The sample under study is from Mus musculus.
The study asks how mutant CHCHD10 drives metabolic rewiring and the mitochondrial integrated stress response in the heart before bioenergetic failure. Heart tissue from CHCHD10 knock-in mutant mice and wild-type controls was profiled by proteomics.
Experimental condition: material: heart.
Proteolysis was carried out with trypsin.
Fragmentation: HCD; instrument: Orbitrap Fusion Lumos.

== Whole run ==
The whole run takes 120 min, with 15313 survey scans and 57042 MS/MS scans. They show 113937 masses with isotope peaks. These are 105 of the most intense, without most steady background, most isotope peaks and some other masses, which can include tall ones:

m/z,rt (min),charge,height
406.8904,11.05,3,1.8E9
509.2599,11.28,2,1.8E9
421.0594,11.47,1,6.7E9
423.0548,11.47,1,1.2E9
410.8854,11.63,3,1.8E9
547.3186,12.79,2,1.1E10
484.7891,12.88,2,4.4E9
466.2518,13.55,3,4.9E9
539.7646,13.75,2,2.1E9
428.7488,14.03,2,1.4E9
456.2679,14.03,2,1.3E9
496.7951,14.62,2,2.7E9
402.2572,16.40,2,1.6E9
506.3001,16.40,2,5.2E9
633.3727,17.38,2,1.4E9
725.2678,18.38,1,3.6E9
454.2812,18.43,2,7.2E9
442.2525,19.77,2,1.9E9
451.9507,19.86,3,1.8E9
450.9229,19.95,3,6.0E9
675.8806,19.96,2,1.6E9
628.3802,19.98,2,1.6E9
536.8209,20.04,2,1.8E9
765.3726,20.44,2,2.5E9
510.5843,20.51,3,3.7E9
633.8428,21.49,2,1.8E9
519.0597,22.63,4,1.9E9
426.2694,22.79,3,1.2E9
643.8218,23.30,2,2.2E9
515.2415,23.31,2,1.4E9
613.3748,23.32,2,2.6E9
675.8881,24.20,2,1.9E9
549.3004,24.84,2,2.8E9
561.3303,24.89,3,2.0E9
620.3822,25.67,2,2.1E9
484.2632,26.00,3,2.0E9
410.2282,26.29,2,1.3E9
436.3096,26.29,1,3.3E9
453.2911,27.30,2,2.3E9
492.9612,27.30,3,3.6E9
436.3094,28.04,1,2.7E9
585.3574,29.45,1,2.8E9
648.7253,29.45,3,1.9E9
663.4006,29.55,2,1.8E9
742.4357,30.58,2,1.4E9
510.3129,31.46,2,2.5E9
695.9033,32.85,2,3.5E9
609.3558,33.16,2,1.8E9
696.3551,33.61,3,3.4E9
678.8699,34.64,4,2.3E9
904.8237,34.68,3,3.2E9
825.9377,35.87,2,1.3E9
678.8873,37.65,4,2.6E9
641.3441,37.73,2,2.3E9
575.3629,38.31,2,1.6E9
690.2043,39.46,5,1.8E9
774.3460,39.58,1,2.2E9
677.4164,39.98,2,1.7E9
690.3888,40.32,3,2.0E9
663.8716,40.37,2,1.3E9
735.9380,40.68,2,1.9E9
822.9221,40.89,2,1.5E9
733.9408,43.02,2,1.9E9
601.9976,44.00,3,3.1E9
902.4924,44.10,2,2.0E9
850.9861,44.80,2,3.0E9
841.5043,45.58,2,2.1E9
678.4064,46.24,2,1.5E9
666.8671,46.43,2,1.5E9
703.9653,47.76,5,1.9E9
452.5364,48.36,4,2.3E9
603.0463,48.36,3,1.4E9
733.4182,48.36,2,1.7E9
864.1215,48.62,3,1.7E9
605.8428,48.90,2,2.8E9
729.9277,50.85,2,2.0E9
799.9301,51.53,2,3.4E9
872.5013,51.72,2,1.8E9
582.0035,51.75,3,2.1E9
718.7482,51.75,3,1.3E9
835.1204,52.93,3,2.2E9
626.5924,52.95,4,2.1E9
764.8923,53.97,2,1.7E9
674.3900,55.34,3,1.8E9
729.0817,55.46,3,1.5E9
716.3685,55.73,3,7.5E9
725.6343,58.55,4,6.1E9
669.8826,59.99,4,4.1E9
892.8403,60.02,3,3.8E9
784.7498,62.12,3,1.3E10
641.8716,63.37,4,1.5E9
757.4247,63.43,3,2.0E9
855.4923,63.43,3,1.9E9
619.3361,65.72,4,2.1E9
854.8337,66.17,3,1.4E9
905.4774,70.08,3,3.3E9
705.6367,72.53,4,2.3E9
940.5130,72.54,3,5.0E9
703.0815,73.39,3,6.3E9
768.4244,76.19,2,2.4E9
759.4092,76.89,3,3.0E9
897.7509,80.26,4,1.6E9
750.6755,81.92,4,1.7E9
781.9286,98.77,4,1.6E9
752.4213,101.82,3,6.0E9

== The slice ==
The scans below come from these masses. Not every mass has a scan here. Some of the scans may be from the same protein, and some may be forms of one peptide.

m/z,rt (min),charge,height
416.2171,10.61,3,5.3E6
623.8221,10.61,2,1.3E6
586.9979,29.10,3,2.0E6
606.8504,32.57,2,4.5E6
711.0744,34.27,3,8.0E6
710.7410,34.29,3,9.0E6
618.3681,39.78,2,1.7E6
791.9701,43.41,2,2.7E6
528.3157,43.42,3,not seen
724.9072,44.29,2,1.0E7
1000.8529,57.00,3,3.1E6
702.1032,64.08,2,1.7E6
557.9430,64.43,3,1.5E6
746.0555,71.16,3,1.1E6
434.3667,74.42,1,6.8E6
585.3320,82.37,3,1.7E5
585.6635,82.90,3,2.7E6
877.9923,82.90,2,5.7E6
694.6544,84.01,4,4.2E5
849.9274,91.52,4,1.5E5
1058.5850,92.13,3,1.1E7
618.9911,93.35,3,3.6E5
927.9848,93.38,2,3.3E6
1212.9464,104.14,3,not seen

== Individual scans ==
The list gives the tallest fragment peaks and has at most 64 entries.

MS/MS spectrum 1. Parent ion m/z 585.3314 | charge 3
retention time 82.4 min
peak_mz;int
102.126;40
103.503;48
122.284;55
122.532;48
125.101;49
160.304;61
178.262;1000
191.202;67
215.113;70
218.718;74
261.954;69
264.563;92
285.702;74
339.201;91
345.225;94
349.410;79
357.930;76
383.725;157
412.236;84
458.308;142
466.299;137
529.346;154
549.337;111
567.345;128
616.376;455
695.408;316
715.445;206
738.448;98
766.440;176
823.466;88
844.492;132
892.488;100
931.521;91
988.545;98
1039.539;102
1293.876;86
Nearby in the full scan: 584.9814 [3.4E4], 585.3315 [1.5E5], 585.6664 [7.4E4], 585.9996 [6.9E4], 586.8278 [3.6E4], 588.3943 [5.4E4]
Putative IDs:
* [+304.2071]-LPHNGSTGSTPLLR 0.60
Protein: Neuron navigator 2 (Nav2, V9GXT3), if the peptide is right
Fragment matches:
m/z 383.73: b4²⁺
m/z 412.24: b5²⁺
m/z 738.45: a4
m/z 766.44: b4
m/z 823.47: b5
m/z 844.49: y8
m/z 892.49: b6-H2O
m/z 931.52: y9
m/z 988.55: y10

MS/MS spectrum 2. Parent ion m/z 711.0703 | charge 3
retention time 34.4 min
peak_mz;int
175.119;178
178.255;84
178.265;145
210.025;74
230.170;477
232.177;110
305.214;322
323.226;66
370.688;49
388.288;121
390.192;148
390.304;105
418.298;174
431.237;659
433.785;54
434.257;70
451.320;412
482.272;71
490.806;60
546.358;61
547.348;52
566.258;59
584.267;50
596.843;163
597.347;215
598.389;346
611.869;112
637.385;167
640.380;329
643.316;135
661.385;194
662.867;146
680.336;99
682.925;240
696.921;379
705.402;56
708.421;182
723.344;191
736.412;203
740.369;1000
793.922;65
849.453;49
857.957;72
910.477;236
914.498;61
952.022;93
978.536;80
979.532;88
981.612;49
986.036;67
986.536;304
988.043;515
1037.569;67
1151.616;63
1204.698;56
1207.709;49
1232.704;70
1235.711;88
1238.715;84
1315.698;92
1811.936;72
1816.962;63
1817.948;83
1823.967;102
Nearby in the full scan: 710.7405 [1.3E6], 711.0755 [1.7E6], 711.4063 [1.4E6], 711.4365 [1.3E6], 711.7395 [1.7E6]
Putative IDs:
* [+304.2071]-EK[+304.2071]NPDMVAGEK[+304.2071] with an M+1 precursor 0.20
* [+304.2071]-EK[+304.2071]N[+0.9840]PDMVAGEK[+304.2071] 0.10
Either deamidation, or the instrument picked a heavier isotope.
Protein: Eukaryotic translation initiation factor 2 subunit 2 (Eif2s2, Q99L45), if the peptide is right
Fragment matches for the first candidate:
m/z 305.21: whole tag
m/z 433.79: b2²⁺
m/z 434.26: b1
m/z 451.32: y1
m/z 490.81: b3²⁺
m/z 596.84: b5²⁺
m/z 597.35: b5²⁺ isotope
m/z 637.39: y3
m/z 708.42: y4

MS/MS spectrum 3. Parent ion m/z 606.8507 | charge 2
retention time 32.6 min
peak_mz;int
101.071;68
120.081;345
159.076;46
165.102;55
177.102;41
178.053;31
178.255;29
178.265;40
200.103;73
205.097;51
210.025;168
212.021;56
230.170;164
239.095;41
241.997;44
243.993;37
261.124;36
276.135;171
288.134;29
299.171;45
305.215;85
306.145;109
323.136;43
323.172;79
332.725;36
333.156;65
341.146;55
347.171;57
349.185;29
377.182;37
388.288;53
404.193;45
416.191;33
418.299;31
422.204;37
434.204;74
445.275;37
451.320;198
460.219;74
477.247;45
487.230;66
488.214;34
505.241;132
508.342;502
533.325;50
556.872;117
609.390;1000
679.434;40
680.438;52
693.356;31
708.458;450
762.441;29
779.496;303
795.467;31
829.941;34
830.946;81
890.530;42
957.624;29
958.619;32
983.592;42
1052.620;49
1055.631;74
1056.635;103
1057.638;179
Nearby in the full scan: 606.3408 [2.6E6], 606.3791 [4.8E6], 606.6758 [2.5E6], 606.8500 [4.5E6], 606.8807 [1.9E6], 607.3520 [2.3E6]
Putative IDs:
* TGFQAVTGK[+304.2071] 0.99
Protein: Eukaryotic translation initiation factor 2 subunit 2 (Eif2s2, Q99L45)
Fragment matches:
m/z 101.07: immonium Q
m/z 120.08: immonium F
m/z 159.08: b2
m/z 177.10: int(GF-CO)
m/z 200.10: int(QA)
m/z 205.10: int(GF)
m/z 276.14: int(FQ)
m/z 288.13: b3-H2O
m/z 299.17: int(QAV)
m/z 305.22: whole tag
m/z 306.15: b3
m/z 333.16: int(GFQ)
m/z 347.17: int(FQA)
m/z 404.19: int(GFQA)
m/z 416.19: b4-H2O
m/z 434.20: b4
m/z 445.28: y6-H2O²⁺
m/z 451.32: y1
m/z 477.25: a5
m/z 487.23: b5-H2O
m/z 488.21: b5-NH3
m/z 505.24: b5
m/z 508.34: y2
m/z 609.39: y3
m/z 708.46: y4
m/z 779.50: y5
m/z 890.53: y6-NH3

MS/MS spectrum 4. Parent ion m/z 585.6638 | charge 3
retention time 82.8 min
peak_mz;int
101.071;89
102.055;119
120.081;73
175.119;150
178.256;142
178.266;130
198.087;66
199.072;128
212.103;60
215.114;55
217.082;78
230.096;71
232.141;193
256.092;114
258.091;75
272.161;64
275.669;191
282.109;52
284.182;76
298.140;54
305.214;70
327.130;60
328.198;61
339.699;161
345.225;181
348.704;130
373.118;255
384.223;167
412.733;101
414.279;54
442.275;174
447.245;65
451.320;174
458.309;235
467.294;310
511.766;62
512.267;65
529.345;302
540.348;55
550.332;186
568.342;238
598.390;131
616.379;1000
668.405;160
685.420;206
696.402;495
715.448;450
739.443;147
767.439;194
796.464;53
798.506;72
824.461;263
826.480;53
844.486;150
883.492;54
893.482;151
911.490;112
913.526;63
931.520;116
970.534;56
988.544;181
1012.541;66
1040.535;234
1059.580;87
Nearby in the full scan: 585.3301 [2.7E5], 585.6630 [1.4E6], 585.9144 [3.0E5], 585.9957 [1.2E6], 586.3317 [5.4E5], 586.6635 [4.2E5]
Putative IDs:
* [+304.2071]-LPHN[+0.9840]GSTGSTPLLR 0.55
Protein: Neuron navigator 2 (Nav2, V9GXT3), if the peptide is right
Fragment matches:
m/z 175.12: y1
m/z 305.21: whole tag
m/z 384.22: b4²⁺
m/z 412.73: b5²⁺
m/z 447.25: b6-H2O²⁺
m/z 668.41: y6-H2O
m/z 739.44: a4
m/z 767.44: b4
m/z 796.46: a5
m/z 824.46: b5
m/z 826.48: y8-H2O
m/z 844.49: y8
m/z 883.49: a6
m/z 893.48: b6-H2O
m/z 911.49: b6
m/z 931.52: y9
m/z 970.53: y10-H2O
m/z 988.54: y10
m/z 1012.54: b7

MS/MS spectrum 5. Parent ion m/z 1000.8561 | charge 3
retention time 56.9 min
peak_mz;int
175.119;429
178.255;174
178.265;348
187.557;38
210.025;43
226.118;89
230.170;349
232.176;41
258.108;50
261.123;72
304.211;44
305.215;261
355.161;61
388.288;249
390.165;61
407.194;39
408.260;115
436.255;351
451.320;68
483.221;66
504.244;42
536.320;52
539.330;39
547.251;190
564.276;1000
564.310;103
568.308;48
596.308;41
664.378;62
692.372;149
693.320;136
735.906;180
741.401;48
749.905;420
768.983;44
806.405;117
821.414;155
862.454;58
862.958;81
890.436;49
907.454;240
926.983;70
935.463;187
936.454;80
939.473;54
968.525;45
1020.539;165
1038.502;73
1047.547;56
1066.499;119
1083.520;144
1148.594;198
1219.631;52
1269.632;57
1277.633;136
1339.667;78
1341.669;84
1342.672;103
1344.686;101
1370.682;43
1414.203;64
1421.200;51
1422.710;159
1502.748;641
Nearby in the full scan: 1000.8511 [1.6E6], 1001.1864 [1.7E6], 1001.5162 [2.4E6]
Putative IDs:
* [+304.2071]-MQQENMK[+304.2071]PQEQLTLEPYER 0.99
Protein: rRNA 2'-O-methyltransferase fibrillarin (Fbl, P35550)
Fragment matches:
m/z 175.12: y1
m/z 226.12: int(PQ)
m/z 258.11: int(QE)
m/z 261.12: int(PY)
m/z 305.22: whole tag
m/z 355.16: int(PQE)
m/z 390.17: int(EPY)
m/z 408.26: a1
m/z 436.26: b1
m/z 483.22: int(PQEQ)
m/z 536.32: a2
m/z 547.25: y4-NH3
m/z 564.28: y4
m/z 564.31: b2
m/z 596.31: int(PQEQL)
m/z 664.38: a3
m/z 692.37: b3
m/z 693.32: y5
m/z 741.40: b7-NH3²⁺
m/z 749.91: b7²⁺
m/z 806.41: y6
m/z 821.41: b4
m/z 862.45: b9²⁺
m/z 862.96: b9²⁺ isotope
m/z 890.44: y7-NH3
m/z 907.45: y7
m/z 926.98: b10²⁺
m/z 935.46: b5
m/z 1020.54: y8
m/z 1038.50: a6
m/z 1047.55: b12²⁺
m/z 1066.50: b6
m/z 1148.59: y9
m/z 1277.63: y10
m/z 1502.75: y12

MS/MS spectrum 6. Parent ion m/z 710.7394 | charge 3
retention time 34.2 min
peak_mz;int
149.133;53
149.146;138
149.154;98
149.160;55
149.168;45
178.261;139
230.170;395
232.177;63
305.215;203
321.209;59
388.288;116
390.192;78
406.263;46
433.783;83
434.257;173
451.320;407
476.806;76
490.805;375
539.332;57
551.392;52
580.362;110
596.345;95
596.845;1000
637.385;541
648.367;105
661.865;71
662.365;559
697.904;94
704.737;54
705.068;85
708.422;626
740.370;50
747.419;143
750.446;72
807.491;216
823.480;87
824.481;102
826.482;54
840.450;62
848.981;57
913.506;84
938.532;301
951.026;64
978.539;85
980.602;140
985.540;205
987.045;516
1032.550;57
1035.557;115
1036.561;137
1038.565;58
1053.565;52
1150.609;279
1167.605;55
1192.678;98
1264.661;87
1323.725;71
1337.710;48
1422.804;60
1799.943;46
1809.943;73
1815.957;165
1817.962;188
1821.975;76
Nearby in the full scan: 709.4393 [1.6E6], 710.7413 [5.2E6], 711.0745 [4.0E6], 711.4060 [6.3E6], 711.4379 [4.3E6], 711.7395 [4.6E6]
Putative IDs:
* [+304.2071]-EK[+304.2071]NPDMVAGEK[+304.2071] 0.99
Protein: Eukaryotic translation initiation factor 2 subunit 2 (Eif2s2, Q99L45)
Fragment matches:
m/z 305.22: whole tag
m/z 406.26: a1
m/z 433.78: b2²⁺
m/z 434.26: b1
m/z 451.32: y1
m/z 490.81: b3²⁺
m/z 539.33: b4²⁺
m/z 580.36: y2
m/z 596.85: b5²⁺
m/z 637.39: y3
m/z 662.37: b6²⁺
m/z 704.74: precursor-H2O³⁺
m/z 705.07: precursor-NH3³⁺
m/z 708.42: y4
m/z 747.42: b8²⁺
m/z 807.49: y5
m/z 840.45: b10²⁺
m/z 848.98: y10²⁺
m/z 938.53: y6
m/z 980.60: b3
m/z 1035.56: y7-H2O
m/z 1036.56: y7-H2O isotope
m/z 1053.57: y7
m/z 1150.61: y8
m/z 1192.68: b5
m/z 1264.66: y9
m/z 1323.73: b6
m/z 1422.80: b7

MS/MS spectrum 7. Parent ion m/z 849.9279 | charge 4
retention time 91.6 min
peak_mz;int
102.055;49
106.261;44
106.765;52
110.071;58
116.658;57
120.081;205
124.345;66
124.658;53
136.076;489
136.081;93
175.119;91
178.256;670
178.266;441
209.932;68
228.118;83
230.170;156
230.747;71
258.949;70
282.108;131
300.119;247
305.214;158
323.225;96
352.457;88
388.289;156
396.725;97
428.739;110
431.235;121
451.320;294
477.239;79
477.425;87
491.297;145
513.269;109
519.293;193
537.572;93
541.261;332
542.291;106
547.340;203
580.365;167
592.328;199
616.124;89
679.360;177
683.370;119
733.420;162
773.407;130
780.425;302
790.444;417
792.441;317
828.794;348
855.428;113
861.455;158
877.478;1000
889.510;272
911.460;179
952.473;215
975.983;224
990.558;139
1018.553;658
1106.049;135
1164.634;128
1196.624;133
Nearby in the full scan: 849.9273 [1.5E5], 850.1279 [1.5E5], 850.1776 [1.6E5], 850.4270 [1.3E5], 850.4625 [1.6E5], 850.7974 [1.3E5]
Putative IDs:
* [+304.2071]-TGESLC[+57.0215]YAFIEFEK[+304.2071]EEDC[+57.0215]EK[+304.2071] 0.99
Protein: Peptidyl-prolyl cis-trans isomerase-like 4 (Ppil4, Q9CXG3)
Fragment matches:
m/z 102.06: immonium E
m/z 120.08: immonium F
m/z 136.08: immonium Y
m/z 305.21: whole tag
m/z 451.32: y1
m/z 580.37: y2
m/z 592.33: b3
m/z 679.36: b4
m/z 773.41: y7²⁺
m/z 792.44: b5
m/z 855.43: y4
m/z 911.46: y9²⁺
m/z 952.47: b6
m/z 975.98: y10²⁺
m/z 1106.05: y12²⁺

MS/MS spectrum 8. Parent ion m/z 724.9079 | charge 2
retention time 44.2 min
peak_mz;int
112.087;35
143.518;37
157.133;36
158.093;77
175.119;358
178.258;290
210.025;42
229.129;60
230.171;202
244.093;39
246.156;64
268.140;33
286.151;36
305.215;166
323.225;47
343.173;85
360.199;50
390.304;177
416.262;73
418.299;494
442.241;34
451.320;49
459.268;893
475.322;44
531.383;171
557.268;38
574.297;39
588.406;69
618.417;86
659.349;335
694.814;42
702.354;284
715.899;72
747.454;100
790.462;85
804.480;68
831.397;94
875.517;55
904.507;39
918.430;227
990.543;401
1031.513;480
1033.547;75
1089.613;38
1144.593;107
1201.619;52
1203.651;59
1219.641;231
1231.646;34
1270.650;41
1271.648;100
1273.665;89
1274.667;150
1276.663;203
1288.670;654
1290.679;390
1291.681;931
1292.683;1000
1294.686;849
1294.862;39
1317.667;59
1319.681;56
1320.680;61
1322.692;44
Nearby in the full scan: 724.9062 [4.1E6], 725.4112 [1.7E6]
Putative IDs:
* [+304.2071]-LLSEGADVNAR 0.99
Protein: Mitochondrial disaggregase (Clpb, Q60649)
Fragment matches:
m/z 112.09: immonium R-NH3
m/z 158.09: y1-NH3
m/z 175.12: y1
m/z 229.13: y2-NH3
m/z 244.09: int(GAD)
m/z 246.16: y2
m/z 305.22: whole tag
m/z 343.17: y3-NH3
m/z 360.20: y3
m/z 390.30: a1
m/z 418.30: b1
m/z 442.24: y4-NH3
m/z 459.27: y4
m/z 531.38: b2
m/z 557.27: y5-NH3
m/z 574.30: y5
m/z 618.42: b3
m/z 702.35: y7
m/z 715.90: precursor-H2O²⁺
m/z 747.45: b4
m/z 804.48: b5
m/z 831.40: y8
m/z 875.52: b6
m/z 918.43: y9
m/z 990.54: b7
m/z 1031.51: y10
m/z 1089.61: b8
m/z 1203.65: b9

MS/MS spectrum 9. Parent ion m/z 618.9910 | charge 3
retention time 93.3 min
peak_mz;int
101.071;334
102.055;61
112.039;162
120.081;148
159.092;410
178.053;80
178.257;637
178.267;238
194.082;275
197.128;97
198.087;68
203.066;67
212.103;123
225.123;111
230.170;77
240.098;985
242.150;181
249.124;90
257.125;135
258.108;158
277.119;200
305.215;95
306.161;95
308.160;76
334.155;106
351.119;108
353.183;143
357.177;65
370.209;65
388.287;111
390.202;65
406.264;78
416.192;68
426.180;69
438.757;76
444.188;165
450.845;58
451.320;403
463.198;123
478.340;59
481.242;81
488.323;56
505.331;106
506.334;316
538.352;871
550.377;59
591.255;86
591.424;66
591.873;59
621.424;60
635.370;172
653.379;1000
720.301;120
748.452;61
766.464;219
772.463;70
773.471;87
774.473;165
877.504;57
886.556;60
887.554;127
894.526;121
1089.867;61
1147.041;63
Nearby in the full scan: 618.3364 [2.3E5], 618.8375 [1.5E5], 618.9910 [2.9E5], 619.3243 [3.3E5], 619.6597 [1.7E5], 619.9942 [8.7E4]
Putative IDs:
* [+42.0106]-SQWFELQQLDSK[+304.2071] 0.99
Protein: Signal transducer and activator of transcription 1 (Stat1, P42225)
Fragment matches:
m/z 101.07: immonium Q
m/z 102.06: a1
m/z 120.08: immonium F
m/z 159.09: immonium W
m/z 203.07: int(DS)
m/z 240.10: b2-H2O
m/z 242.15: int(LQ)
m/z 249.12: int(FE-CO)
m/z 257.13: int(QQ)
m/z 258.11: b2
m/z 277.12: int(FE)
m/z 305.22: whole tag
m/z 306.16: int(WF-CO)
m/z 334.16: int(WF)
m/z 357.18: int(QLD)
m/z 370.21: int(LQQ)
m/z 390.20: int(FEL)
m/z 416.19: a3
m/z 426.18: b3-H2O
m/z 438.76: y5-H2O²⁺
m/z 444.19: b3
m/z 451.32: y1
m/z 463.20: int(WFE)
m/z 538.35: y2
m/z 591.26: b4
m/z 635.37: y3-H2O
m/z 653.38: y3
m/z 720.30: b5
m/z 748.45: y4-H2O
m/z 766.46: y4
m/z 877.50: y5-NH3
m/z 894.53: y5

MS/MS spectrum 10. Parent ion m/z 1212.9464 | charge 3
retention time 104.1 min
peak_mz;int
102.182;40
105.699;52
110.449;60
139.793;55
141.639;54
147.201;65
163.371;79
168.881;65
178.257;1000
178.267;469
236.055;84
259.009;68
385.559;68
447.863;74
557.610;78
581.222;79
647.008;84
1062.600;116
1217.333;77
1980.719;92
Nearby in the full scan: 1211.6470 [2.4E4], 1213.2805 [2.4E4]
Putative IDs: unidentified

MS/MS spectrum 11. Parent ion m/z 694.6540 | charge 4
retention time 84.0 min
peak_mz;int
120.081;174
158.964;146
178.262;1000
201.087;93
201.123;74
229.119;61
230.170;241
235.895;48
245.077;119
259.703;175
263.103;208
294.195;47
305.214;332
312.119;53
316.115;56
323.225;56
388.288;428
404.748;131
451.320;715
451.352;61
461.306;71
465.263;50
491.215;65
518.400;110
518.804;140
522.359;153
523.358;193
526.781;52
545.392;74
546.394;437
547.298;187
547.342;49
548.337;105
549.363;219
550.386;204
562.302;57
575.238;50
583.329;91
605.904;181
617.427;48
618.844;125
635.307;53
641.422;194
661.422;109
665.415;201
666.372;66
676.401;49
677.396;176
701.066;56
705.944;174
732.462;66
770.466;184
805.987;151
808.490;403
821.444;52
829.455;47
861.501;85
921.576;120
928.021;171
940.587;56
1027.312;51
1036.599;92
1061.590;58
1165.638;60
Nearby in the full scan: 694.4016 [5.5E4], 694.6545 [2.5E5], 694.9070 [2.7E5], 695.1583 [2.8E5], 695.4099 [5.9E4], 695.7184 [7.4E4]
Putative IDs:
* K[+304.2071]IFDIDEAEEAIK[+304.2071]DVK[+304.2071] 0.99
Protein: Eukaryotic translation initiation factor 2 subunit 2 (Eif2s2, Q99L45)
Fragment matches:
m/z 120.08: immonium F
m/z 201.09: int(EA)
m/z 201.12: int(DI-CO)
m/z 229.12: int(DI)
m/z 245.08: int(DE)
m/z 263.10: int(FD)
m/z 305.21: whole tag
m/z 316.12: int(DEA)
m/z 404.75: b4²⁺
m/z 451.32: y1
m/z 491.22: int(FDID)
m/z 518.40: a2
m/z 518.80: b6²⁺
m/z 546.39: b2
m/z 548.34: int(K[+304.2071]D)
m/z 549.36: y4²⁺
m/z 550.39: y2
m/z 583.33: b7²⁺
m/z 605.90: y5²⁺
m/z 617.43: int(AIK[+304.2071])
m/z 618.84: b8²⁺
m/z 641.42: y6²⁺
m/z 661.42: int(IK[+304.2071]D)
m/z 665.42: y3
m/z 705.94: y7²⁺
m/z 732.46: int(AIK[+304.2071]D)
m/z 770.47: y8²⁺
m/z 805.99: y9²⁺
m/z 808.49: b4
m/z 861.50: y10-H2O²⁺
m/z 921.58: b5
m/z 928.02: y11²⁺
m/z 1036.60: b6
m/z 1165.64: b7

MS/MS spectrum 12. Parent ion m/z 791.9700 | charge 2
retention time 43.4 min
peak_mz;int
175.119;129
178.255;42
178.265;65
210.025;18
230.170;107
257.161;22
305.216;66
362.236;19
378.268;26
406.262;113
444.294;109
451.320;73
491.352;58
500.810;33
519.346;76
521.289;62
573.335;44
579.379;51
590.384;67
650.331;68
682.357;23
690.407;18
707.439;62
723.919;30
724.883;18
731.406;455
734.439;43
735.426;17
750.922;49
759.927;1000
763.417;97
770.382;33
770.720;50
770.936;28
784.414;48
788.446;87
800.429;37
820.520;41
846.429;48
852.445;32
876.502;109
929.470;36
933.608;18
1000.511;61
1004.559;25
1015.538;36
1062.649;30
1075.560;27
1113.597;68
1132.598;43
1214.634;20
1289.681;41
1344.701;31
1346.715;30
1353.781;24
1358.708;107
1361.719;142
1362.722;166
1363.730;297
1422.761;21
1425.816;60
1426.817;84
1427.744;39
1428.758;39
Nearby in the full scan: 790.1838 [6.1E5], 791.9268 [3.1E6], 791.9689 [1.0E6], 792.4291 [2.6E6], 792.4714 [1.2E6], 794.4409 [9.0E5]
Putative IDs:
* [+304.2071]-TDELIQQK[+304.2071] 0.99
Protein: ATP-binding cassette sub-family C member 4 (Abcc4, E9Q236)
Fragment matches:
m/z 305.22: whole tag
m/z 378.27: a1
m/z 406.26: b1
m/z 451.32: y1
m/z 521.29: b2
m/z 579.38: y2
m/z 650.33: b3
m/z 690.41: y3-NH3
m/z 707.44: y3
m/z 735.43: a4
m/z 763.42: b4
m/z 820.52: y4
m/z 876.50: b5
m/z 933.61: y5
m/z 1004.56: b6
m/z 1062.65: y6

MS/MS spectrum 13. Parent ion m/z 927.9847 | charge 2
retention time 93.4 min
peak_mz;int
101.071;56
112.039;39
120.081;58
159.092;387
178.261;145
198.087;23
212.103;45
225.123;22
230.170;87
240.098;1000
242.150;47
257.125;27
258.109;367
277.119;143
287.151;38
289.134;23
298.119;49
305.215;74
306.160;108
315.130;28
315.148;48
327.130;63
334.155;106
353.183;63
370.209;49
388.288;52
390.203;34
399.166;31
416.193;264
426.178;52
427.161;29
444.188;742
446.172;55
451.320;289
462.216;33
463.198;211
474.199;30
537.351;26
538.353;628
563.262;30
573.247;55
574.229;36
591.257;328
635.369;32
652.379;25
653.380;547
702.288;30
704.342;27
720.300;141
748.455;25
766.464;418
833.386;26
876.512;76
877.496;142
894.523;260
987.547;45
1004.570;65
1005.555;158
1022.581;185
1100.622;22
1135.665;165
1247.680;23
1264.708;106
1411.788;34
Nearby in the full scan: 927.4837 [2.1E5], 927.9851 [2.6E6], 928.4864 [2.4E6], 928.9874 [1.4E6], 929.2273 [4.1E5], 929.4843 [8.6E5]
Same neutral mass as scan 9, at another charge and at about the same time. Shared peaks include scan 9's b3, b4, b5, y1, y2, y3, y4 and y5.
Putative IDs:
* [+42.0106]-SQWFELQQLDSK[+304.2071] 0.99
Protein: Signal transducer and activator of transcription 1 (Stat1, P42225)
Fragment matches:
m/z 101.07: immonium Q
m/z 120.08: immonium F
m/z 159.09: immonium W
m/z 240.10: b2-H2O
m/z 242.15: int(LQ)
m/z 257.13: int(QQ)
m/z 258.11: b2
m/z 277.12: int(FE)
m/z 287.15: int(QW-CO)
m/z 305.22: whole tag
m/z 306.16: int(WF-CO)
m/z 315.15: int(QW)
m/z 334.16: int(WF)
m/z 370.21: int(LQQ)
m/z 390.20: int(FEL)
m/z 416.19: a3
m/z 426.18: b3-H2O
m/z 427.16: b3-NH3
m/z 444.19: b3
m/z 451.32: y1
m/z 462.22: int(QWF)
m/z 463.20: int(WFE)
m/z 538.35: y2
m/z 563.26: a4
m/z 573.25: b4-H2O
m/z 574.23: b4-NH3
m/z 591.26: b4
m/z 635.37: y3-H2O
m/z 653.38: y3
m/z 702.29: b5-H2O
m/z 720.30: b5
m/z 748.46: y4-H2O
m/z 766.46: y4
m/z 833.39: b6
m/z 876.51: y5-H2O
m/z 877.50: y5-NH3
m/z 894.52: y5
m/z 1004.57: y6-H2O
m/z 1005.56: y6-NH3
m/z 1022.58: y6
m/z 1135.67: y7
m/z 1247.68: y8-NH3
m/z 1264.71: y8
m/z 1411.79: y9

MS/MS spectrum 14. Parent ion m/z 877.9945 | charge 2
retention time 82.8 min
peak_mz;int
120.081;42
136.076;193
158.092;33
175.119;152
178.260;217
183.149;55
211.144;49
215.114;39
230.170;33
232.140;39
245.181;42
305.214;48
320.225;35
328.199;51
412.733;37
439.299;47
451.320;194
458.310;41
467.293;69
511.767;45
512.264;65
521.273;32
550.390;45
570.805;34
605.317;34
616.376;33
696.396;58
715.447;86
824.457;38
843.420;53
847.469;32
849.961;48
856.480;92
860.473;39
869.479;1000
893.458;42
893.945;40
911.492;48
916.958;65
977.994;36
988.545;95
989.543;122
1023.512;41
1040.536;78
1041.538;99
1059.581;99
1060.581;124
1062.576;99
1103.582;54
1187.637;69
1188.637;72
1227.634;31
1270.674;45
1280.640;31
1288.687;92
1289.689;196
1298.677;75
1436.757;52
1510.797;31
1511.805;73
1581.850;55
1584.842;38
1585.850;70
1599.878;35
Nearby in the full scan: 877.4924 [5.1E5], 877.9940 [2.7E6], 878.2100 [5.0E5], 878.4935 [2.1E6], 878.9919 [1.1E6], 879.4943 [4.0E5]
Putative IDs:
* [+304.2071]-LPHN[+0.9840]GSTGSTPLLR 0.60
* [+304.2071]-HM[+15.9949]SAHRVLGSLAR 0.15
More than one peptide fits the precursor and some of the fragments.
Protein: Neuron navigator 2 (Nav2, V9GXT3), if the peptide is right
Fragment matches for the first candidate:
m/z 158.09: y1-NH3
m/z 175.12: y1
m/z 305.21: whole tag
m/z 824.46: b5
m/z 869.48: precursor-NH3²⁺
m/z 911.49: b6
m/z 988.55: y10
m/z 1103.58: y11

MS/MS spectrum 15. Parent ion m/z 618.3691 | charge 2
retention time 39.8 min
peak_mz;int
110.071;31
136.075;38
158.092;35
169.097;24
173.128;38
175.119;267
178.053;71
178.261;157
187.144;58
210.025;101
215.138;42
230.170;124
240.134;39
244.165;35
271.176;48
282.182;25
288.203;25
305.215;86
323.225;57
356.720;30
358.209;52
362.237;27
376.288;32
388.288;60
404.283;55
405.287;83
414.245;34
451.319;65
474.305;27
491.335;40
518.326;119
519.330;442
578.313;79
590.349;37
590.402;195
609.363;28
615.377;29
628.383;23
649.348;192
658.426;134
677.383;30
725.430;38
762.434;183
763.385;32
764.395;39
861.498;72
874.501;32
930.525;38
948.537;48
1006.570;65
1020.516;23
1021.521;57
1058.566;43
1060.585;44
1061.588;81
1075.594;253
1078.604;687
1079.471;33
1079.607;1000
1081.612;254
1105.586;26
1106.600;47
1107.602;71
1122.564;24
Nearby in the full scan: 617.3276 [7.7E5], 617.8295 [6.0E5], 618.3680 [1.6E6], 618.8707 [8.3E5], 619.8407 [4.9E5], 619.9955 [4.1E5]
Putative IDs:
* [+304.2071]-GSEAIVSIR 0.99
Protein: ATP-binding cassette sub-family C member 4 (Abcc4, E9Q236)
Fragment matches:
m/z 158.09: y1-NH3
m/z 175.12: y1
m/z 271.18: y2-NH3
m/z 288.20: y2
m/z 305.22: whole tag
m/z 358.21: y3-NH3
m/z 362.24: b1
m/z 474.31: y4
m/z 578.31: b3
m/z 609.36: precursor-H2O²⁺
m/z 649.35: b4
m/z 658.43: y6
m/z 762.43: b5
m/z 861.50: b6
m/z 874.50: y8
m/z 930.53: b7-H2O
m/z 948.54: b7

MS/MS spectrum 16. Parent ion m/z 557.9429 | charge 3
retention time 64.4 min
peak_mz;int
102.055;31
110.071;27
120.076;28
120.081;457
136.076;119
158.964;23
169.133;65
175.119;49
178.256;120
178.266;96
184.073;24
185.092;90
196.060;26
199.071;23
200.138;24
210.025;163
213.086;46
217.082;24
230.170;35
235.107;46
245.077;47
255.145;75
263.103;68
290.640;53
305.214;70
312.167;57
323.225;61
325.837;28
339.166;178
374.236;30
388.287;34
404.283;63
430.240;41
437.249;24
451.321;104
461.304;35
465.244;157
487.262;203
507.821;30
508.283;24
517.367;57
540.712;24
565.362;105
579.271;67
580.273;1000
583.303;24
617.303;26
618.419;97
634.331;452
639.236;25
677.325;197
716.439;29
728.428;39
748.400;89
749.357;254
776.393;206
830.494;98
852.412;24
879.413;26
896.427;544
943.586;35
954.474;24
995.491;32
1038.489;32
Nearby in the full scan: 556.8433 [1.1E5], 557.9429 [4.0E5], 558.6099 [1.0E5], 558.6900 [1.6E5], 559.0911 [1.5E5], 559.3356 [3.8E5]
Putative IDs:
* [+304.2071]-C[+57.0215]DPVFDFGTGPR 0.99
Protein: Eukaryotic translation initiation factor 2A (Eif2a, Q8BJW6)
Fragment matches:
m/z 120.08: immonium F
m/z 175.12: y1
m/z 185.09: int(DP-CO)
m/z 213.09: int(DP)
m/z 235.11: int(FD-CO)
m/z 255.15: y2-NH3
m/z 263.10: int(FD)
m/z 305.21: whole tag
m/z 312.17: y3-NH3
m/z 430.24: y4
m/z 437.25: a1
m/z 465.24: b1
m/z 487.26: y5
m/z 580.27: b2
m/z 617.30: y6-NH3
m/z 634.33: y6
m/z 677.33: b3
m/z 748.40: a4
m/z 749.36: y7
m/z 776.39: b4
m/z 896.43: y8
m/z 995.49: y9
m/z 1038.49: b6

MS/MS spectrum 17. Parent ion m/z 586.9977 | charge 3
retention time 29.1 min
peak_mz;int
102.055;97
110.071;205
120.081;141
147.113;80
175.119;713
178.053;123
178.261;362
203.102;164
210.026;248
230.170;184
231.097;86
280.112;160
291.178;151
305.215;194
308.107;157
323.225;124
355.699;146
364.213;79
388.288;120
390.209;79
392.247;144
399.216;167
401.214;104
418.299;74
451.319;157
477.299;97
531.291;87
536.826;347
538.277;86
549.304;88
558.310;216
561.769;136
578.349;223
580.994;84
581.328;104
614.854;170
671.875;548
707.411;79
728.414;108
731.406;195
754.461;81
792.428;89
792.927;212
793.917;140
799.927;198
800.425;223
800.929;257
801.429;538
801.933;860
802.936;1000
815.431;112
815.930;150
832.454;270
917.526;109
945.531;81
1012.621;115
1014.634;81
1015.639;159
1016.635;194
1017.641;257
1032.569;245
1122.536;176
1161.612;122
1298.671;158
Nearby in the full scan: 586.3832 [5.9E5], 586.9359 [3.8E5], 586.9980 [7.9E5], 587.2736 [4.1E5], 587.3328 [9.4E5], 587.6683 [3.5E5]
Putative IDs:
* [+304.2071]-RHESLTSLNLER 0.99
Protein: Protein FAM162A (Fam162a, Q9D6U8)
Fragment matches:
m/z 102.06: immonium E
m/z 110.07: immonium H
m/z 175.12: y1
m/z 291.18: b2-NH3²⁺
m/z 305.22: whole tag
m/z 355.70: b3-NH3²⁺
m/z 364.21: b3²⁺
m/z 399.22: b4-NH3²⁺
m/z 531.29: y4
m/z 549.30: b7-H2O²⁺
m/z 558.31: b7²⁺
m/z 580.99: precursor-H2O³⁺
m/z 581.33: precursor-NH3³⁺
m/z 614.85: b8²⁺
m/z 671.88: b9²⁺
m/z 728.41: b10²⁺
m/z 731.41: y6
m/z 815.43: y7-NH3
m/z 832.45: y7
m/z 945.53: y8
m/z 1032.57: y9
m/z 1161.61: y10
m/z 1298.67: y11

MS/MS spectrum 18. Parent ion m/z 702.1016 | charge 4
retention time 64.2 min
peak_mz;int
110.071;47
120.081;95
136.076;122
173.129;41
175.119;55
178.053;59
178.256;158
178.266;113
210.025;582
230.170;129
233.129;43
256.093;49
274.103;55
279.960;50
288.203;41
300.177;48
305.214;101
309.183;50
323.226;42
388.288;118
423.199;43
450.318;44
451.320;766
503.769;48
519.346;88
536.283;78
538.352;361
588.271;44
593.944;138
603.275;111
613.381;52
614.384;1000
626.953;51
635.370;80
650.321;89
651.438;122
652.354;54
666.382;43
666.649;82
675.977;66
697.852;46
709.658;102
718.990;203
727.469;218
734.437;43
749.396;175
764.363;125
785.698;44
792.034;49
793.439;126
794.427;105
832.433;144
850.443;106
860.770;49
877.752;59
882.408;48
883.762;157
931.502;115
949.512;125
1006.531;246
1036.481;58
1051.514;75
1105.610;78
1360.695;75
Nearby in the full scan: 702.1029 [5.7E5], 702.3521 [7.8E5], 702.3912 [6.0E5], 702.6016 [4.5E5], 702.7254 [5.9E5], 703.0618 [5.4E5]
Putative IDs: unassigned

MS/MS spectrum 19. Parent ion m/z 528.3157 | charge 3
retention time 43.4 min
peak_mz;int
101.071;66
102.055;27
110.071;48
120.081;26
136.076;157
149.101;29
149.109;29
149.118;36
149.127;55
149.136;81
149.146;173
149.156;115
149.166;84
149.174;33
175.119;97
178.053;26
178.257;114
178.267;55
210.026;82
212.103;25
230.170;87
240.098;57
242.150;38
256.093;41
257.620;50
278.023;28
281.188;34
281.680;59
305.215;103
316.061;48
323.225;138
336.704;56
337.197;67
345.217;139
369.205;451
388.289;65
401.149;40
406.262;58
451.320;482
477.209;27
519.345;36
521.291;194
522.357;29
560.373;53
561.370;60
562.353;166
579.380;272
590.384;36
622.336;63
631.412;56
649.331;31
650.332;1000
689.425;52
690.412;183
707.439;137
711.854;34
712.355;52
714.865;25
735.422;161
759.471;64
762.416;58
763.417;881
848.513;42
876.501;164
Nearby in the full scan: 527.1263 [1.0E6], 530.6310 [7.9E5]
The same neutral mass as scan 12, in a different charge state and at about the same time. The peaks in common include scan 12's b1, b2, b3, b4, b5, y1, y2 and y3.
Putative IDs:
* [+304.2071]-TDELIQQK[+304.2071] 0.99
Protein: ATP-binding cassette sub-family C member 4 (Abcc4, E9Q236)
Fragment matches:
m/z 101.07: immonium Q
m/z 102.06: immonium E
m/z 242.15: int(IQ)
m/z 281.68: y2-NH3²⁺
m/z 305.22: whole tag
m/z 406.26: b1
m/z 451.32: y1
m/z 521.29: b2
m/z 561.37: y2-H2O
m/z 562.35: y2-NH3
m/z 579.38: y2
m/z 622.34: a3
m/z 650.33: b3
m/z 689.43: y3-H2O
m/z 690.41: y3-NH3
m/z 707.44: y3
m/z 735.42: a4
m/z 763.42: b4
m/z 876.50: b5

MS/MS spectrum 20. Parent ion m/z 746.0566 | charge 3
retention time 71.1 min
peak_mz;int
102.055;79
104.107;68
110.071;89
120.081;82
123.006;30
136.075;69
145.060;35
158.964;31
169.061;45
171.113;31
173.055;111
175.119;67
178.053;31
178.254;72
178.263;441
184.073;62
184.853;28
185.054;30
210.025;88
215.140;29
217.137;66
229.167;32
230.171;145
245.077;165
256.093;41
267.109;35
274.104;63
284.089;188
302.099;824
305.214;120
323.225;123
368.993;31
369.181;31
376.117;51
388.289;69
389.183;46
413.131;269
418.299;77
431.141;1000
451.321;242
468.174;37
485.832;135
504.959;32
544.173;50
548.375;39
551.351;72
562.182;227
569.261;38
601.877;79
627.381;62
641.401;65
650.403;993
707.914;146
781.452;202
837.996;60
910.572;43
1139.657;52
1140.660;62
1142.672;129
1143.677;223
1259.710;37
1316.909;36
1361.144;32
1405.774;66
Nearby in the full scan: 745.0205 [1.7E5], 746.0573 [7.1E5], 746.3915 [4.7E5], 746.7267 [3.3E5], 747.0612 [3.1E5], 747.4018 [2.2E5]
Putative IDs:
* [+42.0106]-SGDEMIFDPTMSK[+304.2071]K[+304.2071] 0.99
Protein: Eukaryotic translation initiation factor 2 subunit 2 (Eif2s2, Q99L45)
Fragment matches:
m/z 102.06: a1
m/z 120.08: immonium F
m/z 145.06: int(GD-CO)
m/z 169.06: b2-H2O
m/z 173.06: int(GD)
m/z 245.08: int(DE)
m/z 274.10: a3
m/z 284.09: b3-H2O
m/z 302.10: b3
m/z 305.21: whole tag
m/z 376.12: int(DEM)
m/z 413.13: b4-H2O
m/z 431.14: b4
m/z 451.32: y1
m/z 485.83: y3²⁺
m/z 544.17: b5-H2O
m/z 551.35: y4²⁺
m/z 562.18: b5
m/z 601.88: y5²⁺
m/z 641.40: y6-H2O²⁺
m/z 650.40: y6²⁺
m/z 707.91: y7²⁺
m/z 781.45: y8²⁺
m/z 838.00: y9²⁺

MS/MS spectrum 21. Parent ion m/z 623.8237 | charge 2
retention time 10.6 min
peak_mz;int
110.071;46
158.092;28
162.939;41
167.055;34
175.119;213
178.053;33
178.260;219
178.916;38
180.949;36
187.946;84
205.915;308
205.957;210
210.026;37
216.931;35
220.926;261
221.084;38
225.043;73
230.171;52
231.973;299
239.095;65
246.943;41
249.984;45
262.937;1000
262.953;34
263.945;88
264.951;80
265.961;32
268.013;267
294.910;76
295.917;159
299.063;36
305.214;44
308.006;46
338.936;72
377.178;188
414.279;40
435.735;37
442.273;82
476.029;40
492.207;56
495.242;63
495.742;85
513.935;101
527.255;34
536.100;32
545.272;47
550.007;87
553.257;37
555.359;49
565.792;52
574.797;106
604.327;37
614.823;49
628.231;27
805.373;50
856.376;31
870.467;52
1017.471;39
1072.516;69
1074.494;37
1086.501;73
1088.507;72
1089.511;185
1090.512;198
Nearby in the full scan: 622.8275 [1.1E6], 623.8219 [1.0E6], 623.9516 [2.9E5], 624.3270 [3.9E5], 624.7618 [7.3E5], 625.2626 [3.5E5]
Putative IDs:
* [+304.2071]-HIAEDSDR 0.98
Protein: Tropomyosin beta chain (Tpm2, P58774)
Fragment matches:
m/z 110.07: immonium H
m/z 158.09: y1-NH3
m/z 175.12: y1
m/z 305.21: whole tag
m/z 377.18: y3
m/z 414.28: a1
m/z 435.74: b5²⁺
m/z 442.27: b1
m/z 492.21: y4
m/z 555.36: b2
m/z 614.82: precursor-H2O²⁺
m/z 805.37: y7
m/z 870.47: b5
m/z 1072.52: b7

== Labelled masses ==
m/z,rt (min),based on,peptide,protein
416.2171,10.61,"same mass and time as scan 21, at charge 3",[+304.2071]-HIAEDSDR,Tpm2
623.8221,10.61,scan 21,[+304.2071]-HIAEDSDR,Tpm2
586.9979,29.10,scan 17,[+304.2071]-RHESLTSLNLER,Fam162a
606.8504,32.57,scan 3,TGFQAVTGK[+304.2071],Eif2s2
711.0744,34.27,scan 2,[+304.2071]-EK[+304.2071]NPDMVAGEK[+304.2071] with an M+1 precursor (only a guess),"Eif2s2, if the peptide is right"
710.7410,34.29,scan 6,[+304.2071]-EK[+304.2071]NPDMVAGEK[+304.2071],Eif2s2
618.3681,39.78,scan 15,[+304.2071]-GSEAIVSIR,Abcc4
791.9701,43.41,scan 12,[+304.2071]-TDELIQQK[+304.2071],Abcc4
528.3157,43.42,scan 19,[+304.2071]-TDELIQQK[+304.2071],Abcc4
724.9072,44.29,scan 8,[+304.2071]-LLSEGADVNAR,Clpb
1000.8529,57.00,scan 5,[+304.2071]-MQQENMK[+304.2071]PQEQLTLEPYER,Fbl
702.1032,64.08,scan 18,not assigned,-
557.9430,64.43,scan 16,[+304.2071]-C[+57.0215]DPVFDFGTGPR,Eif2a
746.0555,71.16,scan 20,[+42.0106]-SGDEMIFDPTMSK[+304.2071]K[+304.2071],Eif2s2
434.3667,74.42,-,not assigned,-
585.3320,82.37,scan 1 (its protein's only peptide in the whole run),[+304.2071]-LPHNGSTGSTPLLR (uncertain),"Nav2, if the peptide is right (rests on one peptide)"
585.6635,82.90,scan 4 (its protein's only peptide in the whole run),[+304.2071]-LPHN[+0.9840]GSTGSTPLLR (uncertain),"Nav2, if the peptide is right (rests on one peptide)"
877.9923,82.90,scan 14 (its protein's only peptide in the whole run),[+304.2071]-LPHN[+0.9840]GSTGSTPLLR (uncertain),"Nav2, if the peptide is right (rests on one peptide)"
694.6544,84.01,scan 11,K[+304.2071]IFDIDEAEEAIK[+304.2071]DVK[+304.2071],Eif2s2
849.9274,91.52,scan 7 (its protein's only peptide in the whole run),[+304.2071]-TGESLC[+57.0215]YAFIEFEK[+304.2071]EEDC[+57.0215]EK[+304.2071],Ppil4 (rests on one peptide)
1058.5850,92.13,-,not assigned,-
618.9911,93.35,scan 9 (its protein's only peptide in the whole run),[+42.0106]-SQWFELQQLDSK[+304.2071],Stat1 (rests on one peptide)
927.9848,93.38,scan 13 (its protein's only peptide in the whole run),[+42.0106]-SQWFELQQLDSK[+304.2071],Stat1 (rests on one peptide)
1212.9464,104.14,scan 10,not assigned,-

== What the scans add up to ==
- Scans 3, 6, 11 and 20: 4 peptides of Eukaryotic translation initiation factor 2 subunit 2 (Eif2s2, Q99L45). These scans cover residues 2-15, 87-102, 187-197 and 314-322 of its 331 residues. Scan 2 may belong here too.
- Scans 12, 15 and 19: 2 peptides of ATP-binding cassette sub-family C member 4 (Abcc4, E9Q236). These scans cover residues 376-384 and 1211-1218 of its 1325 residues.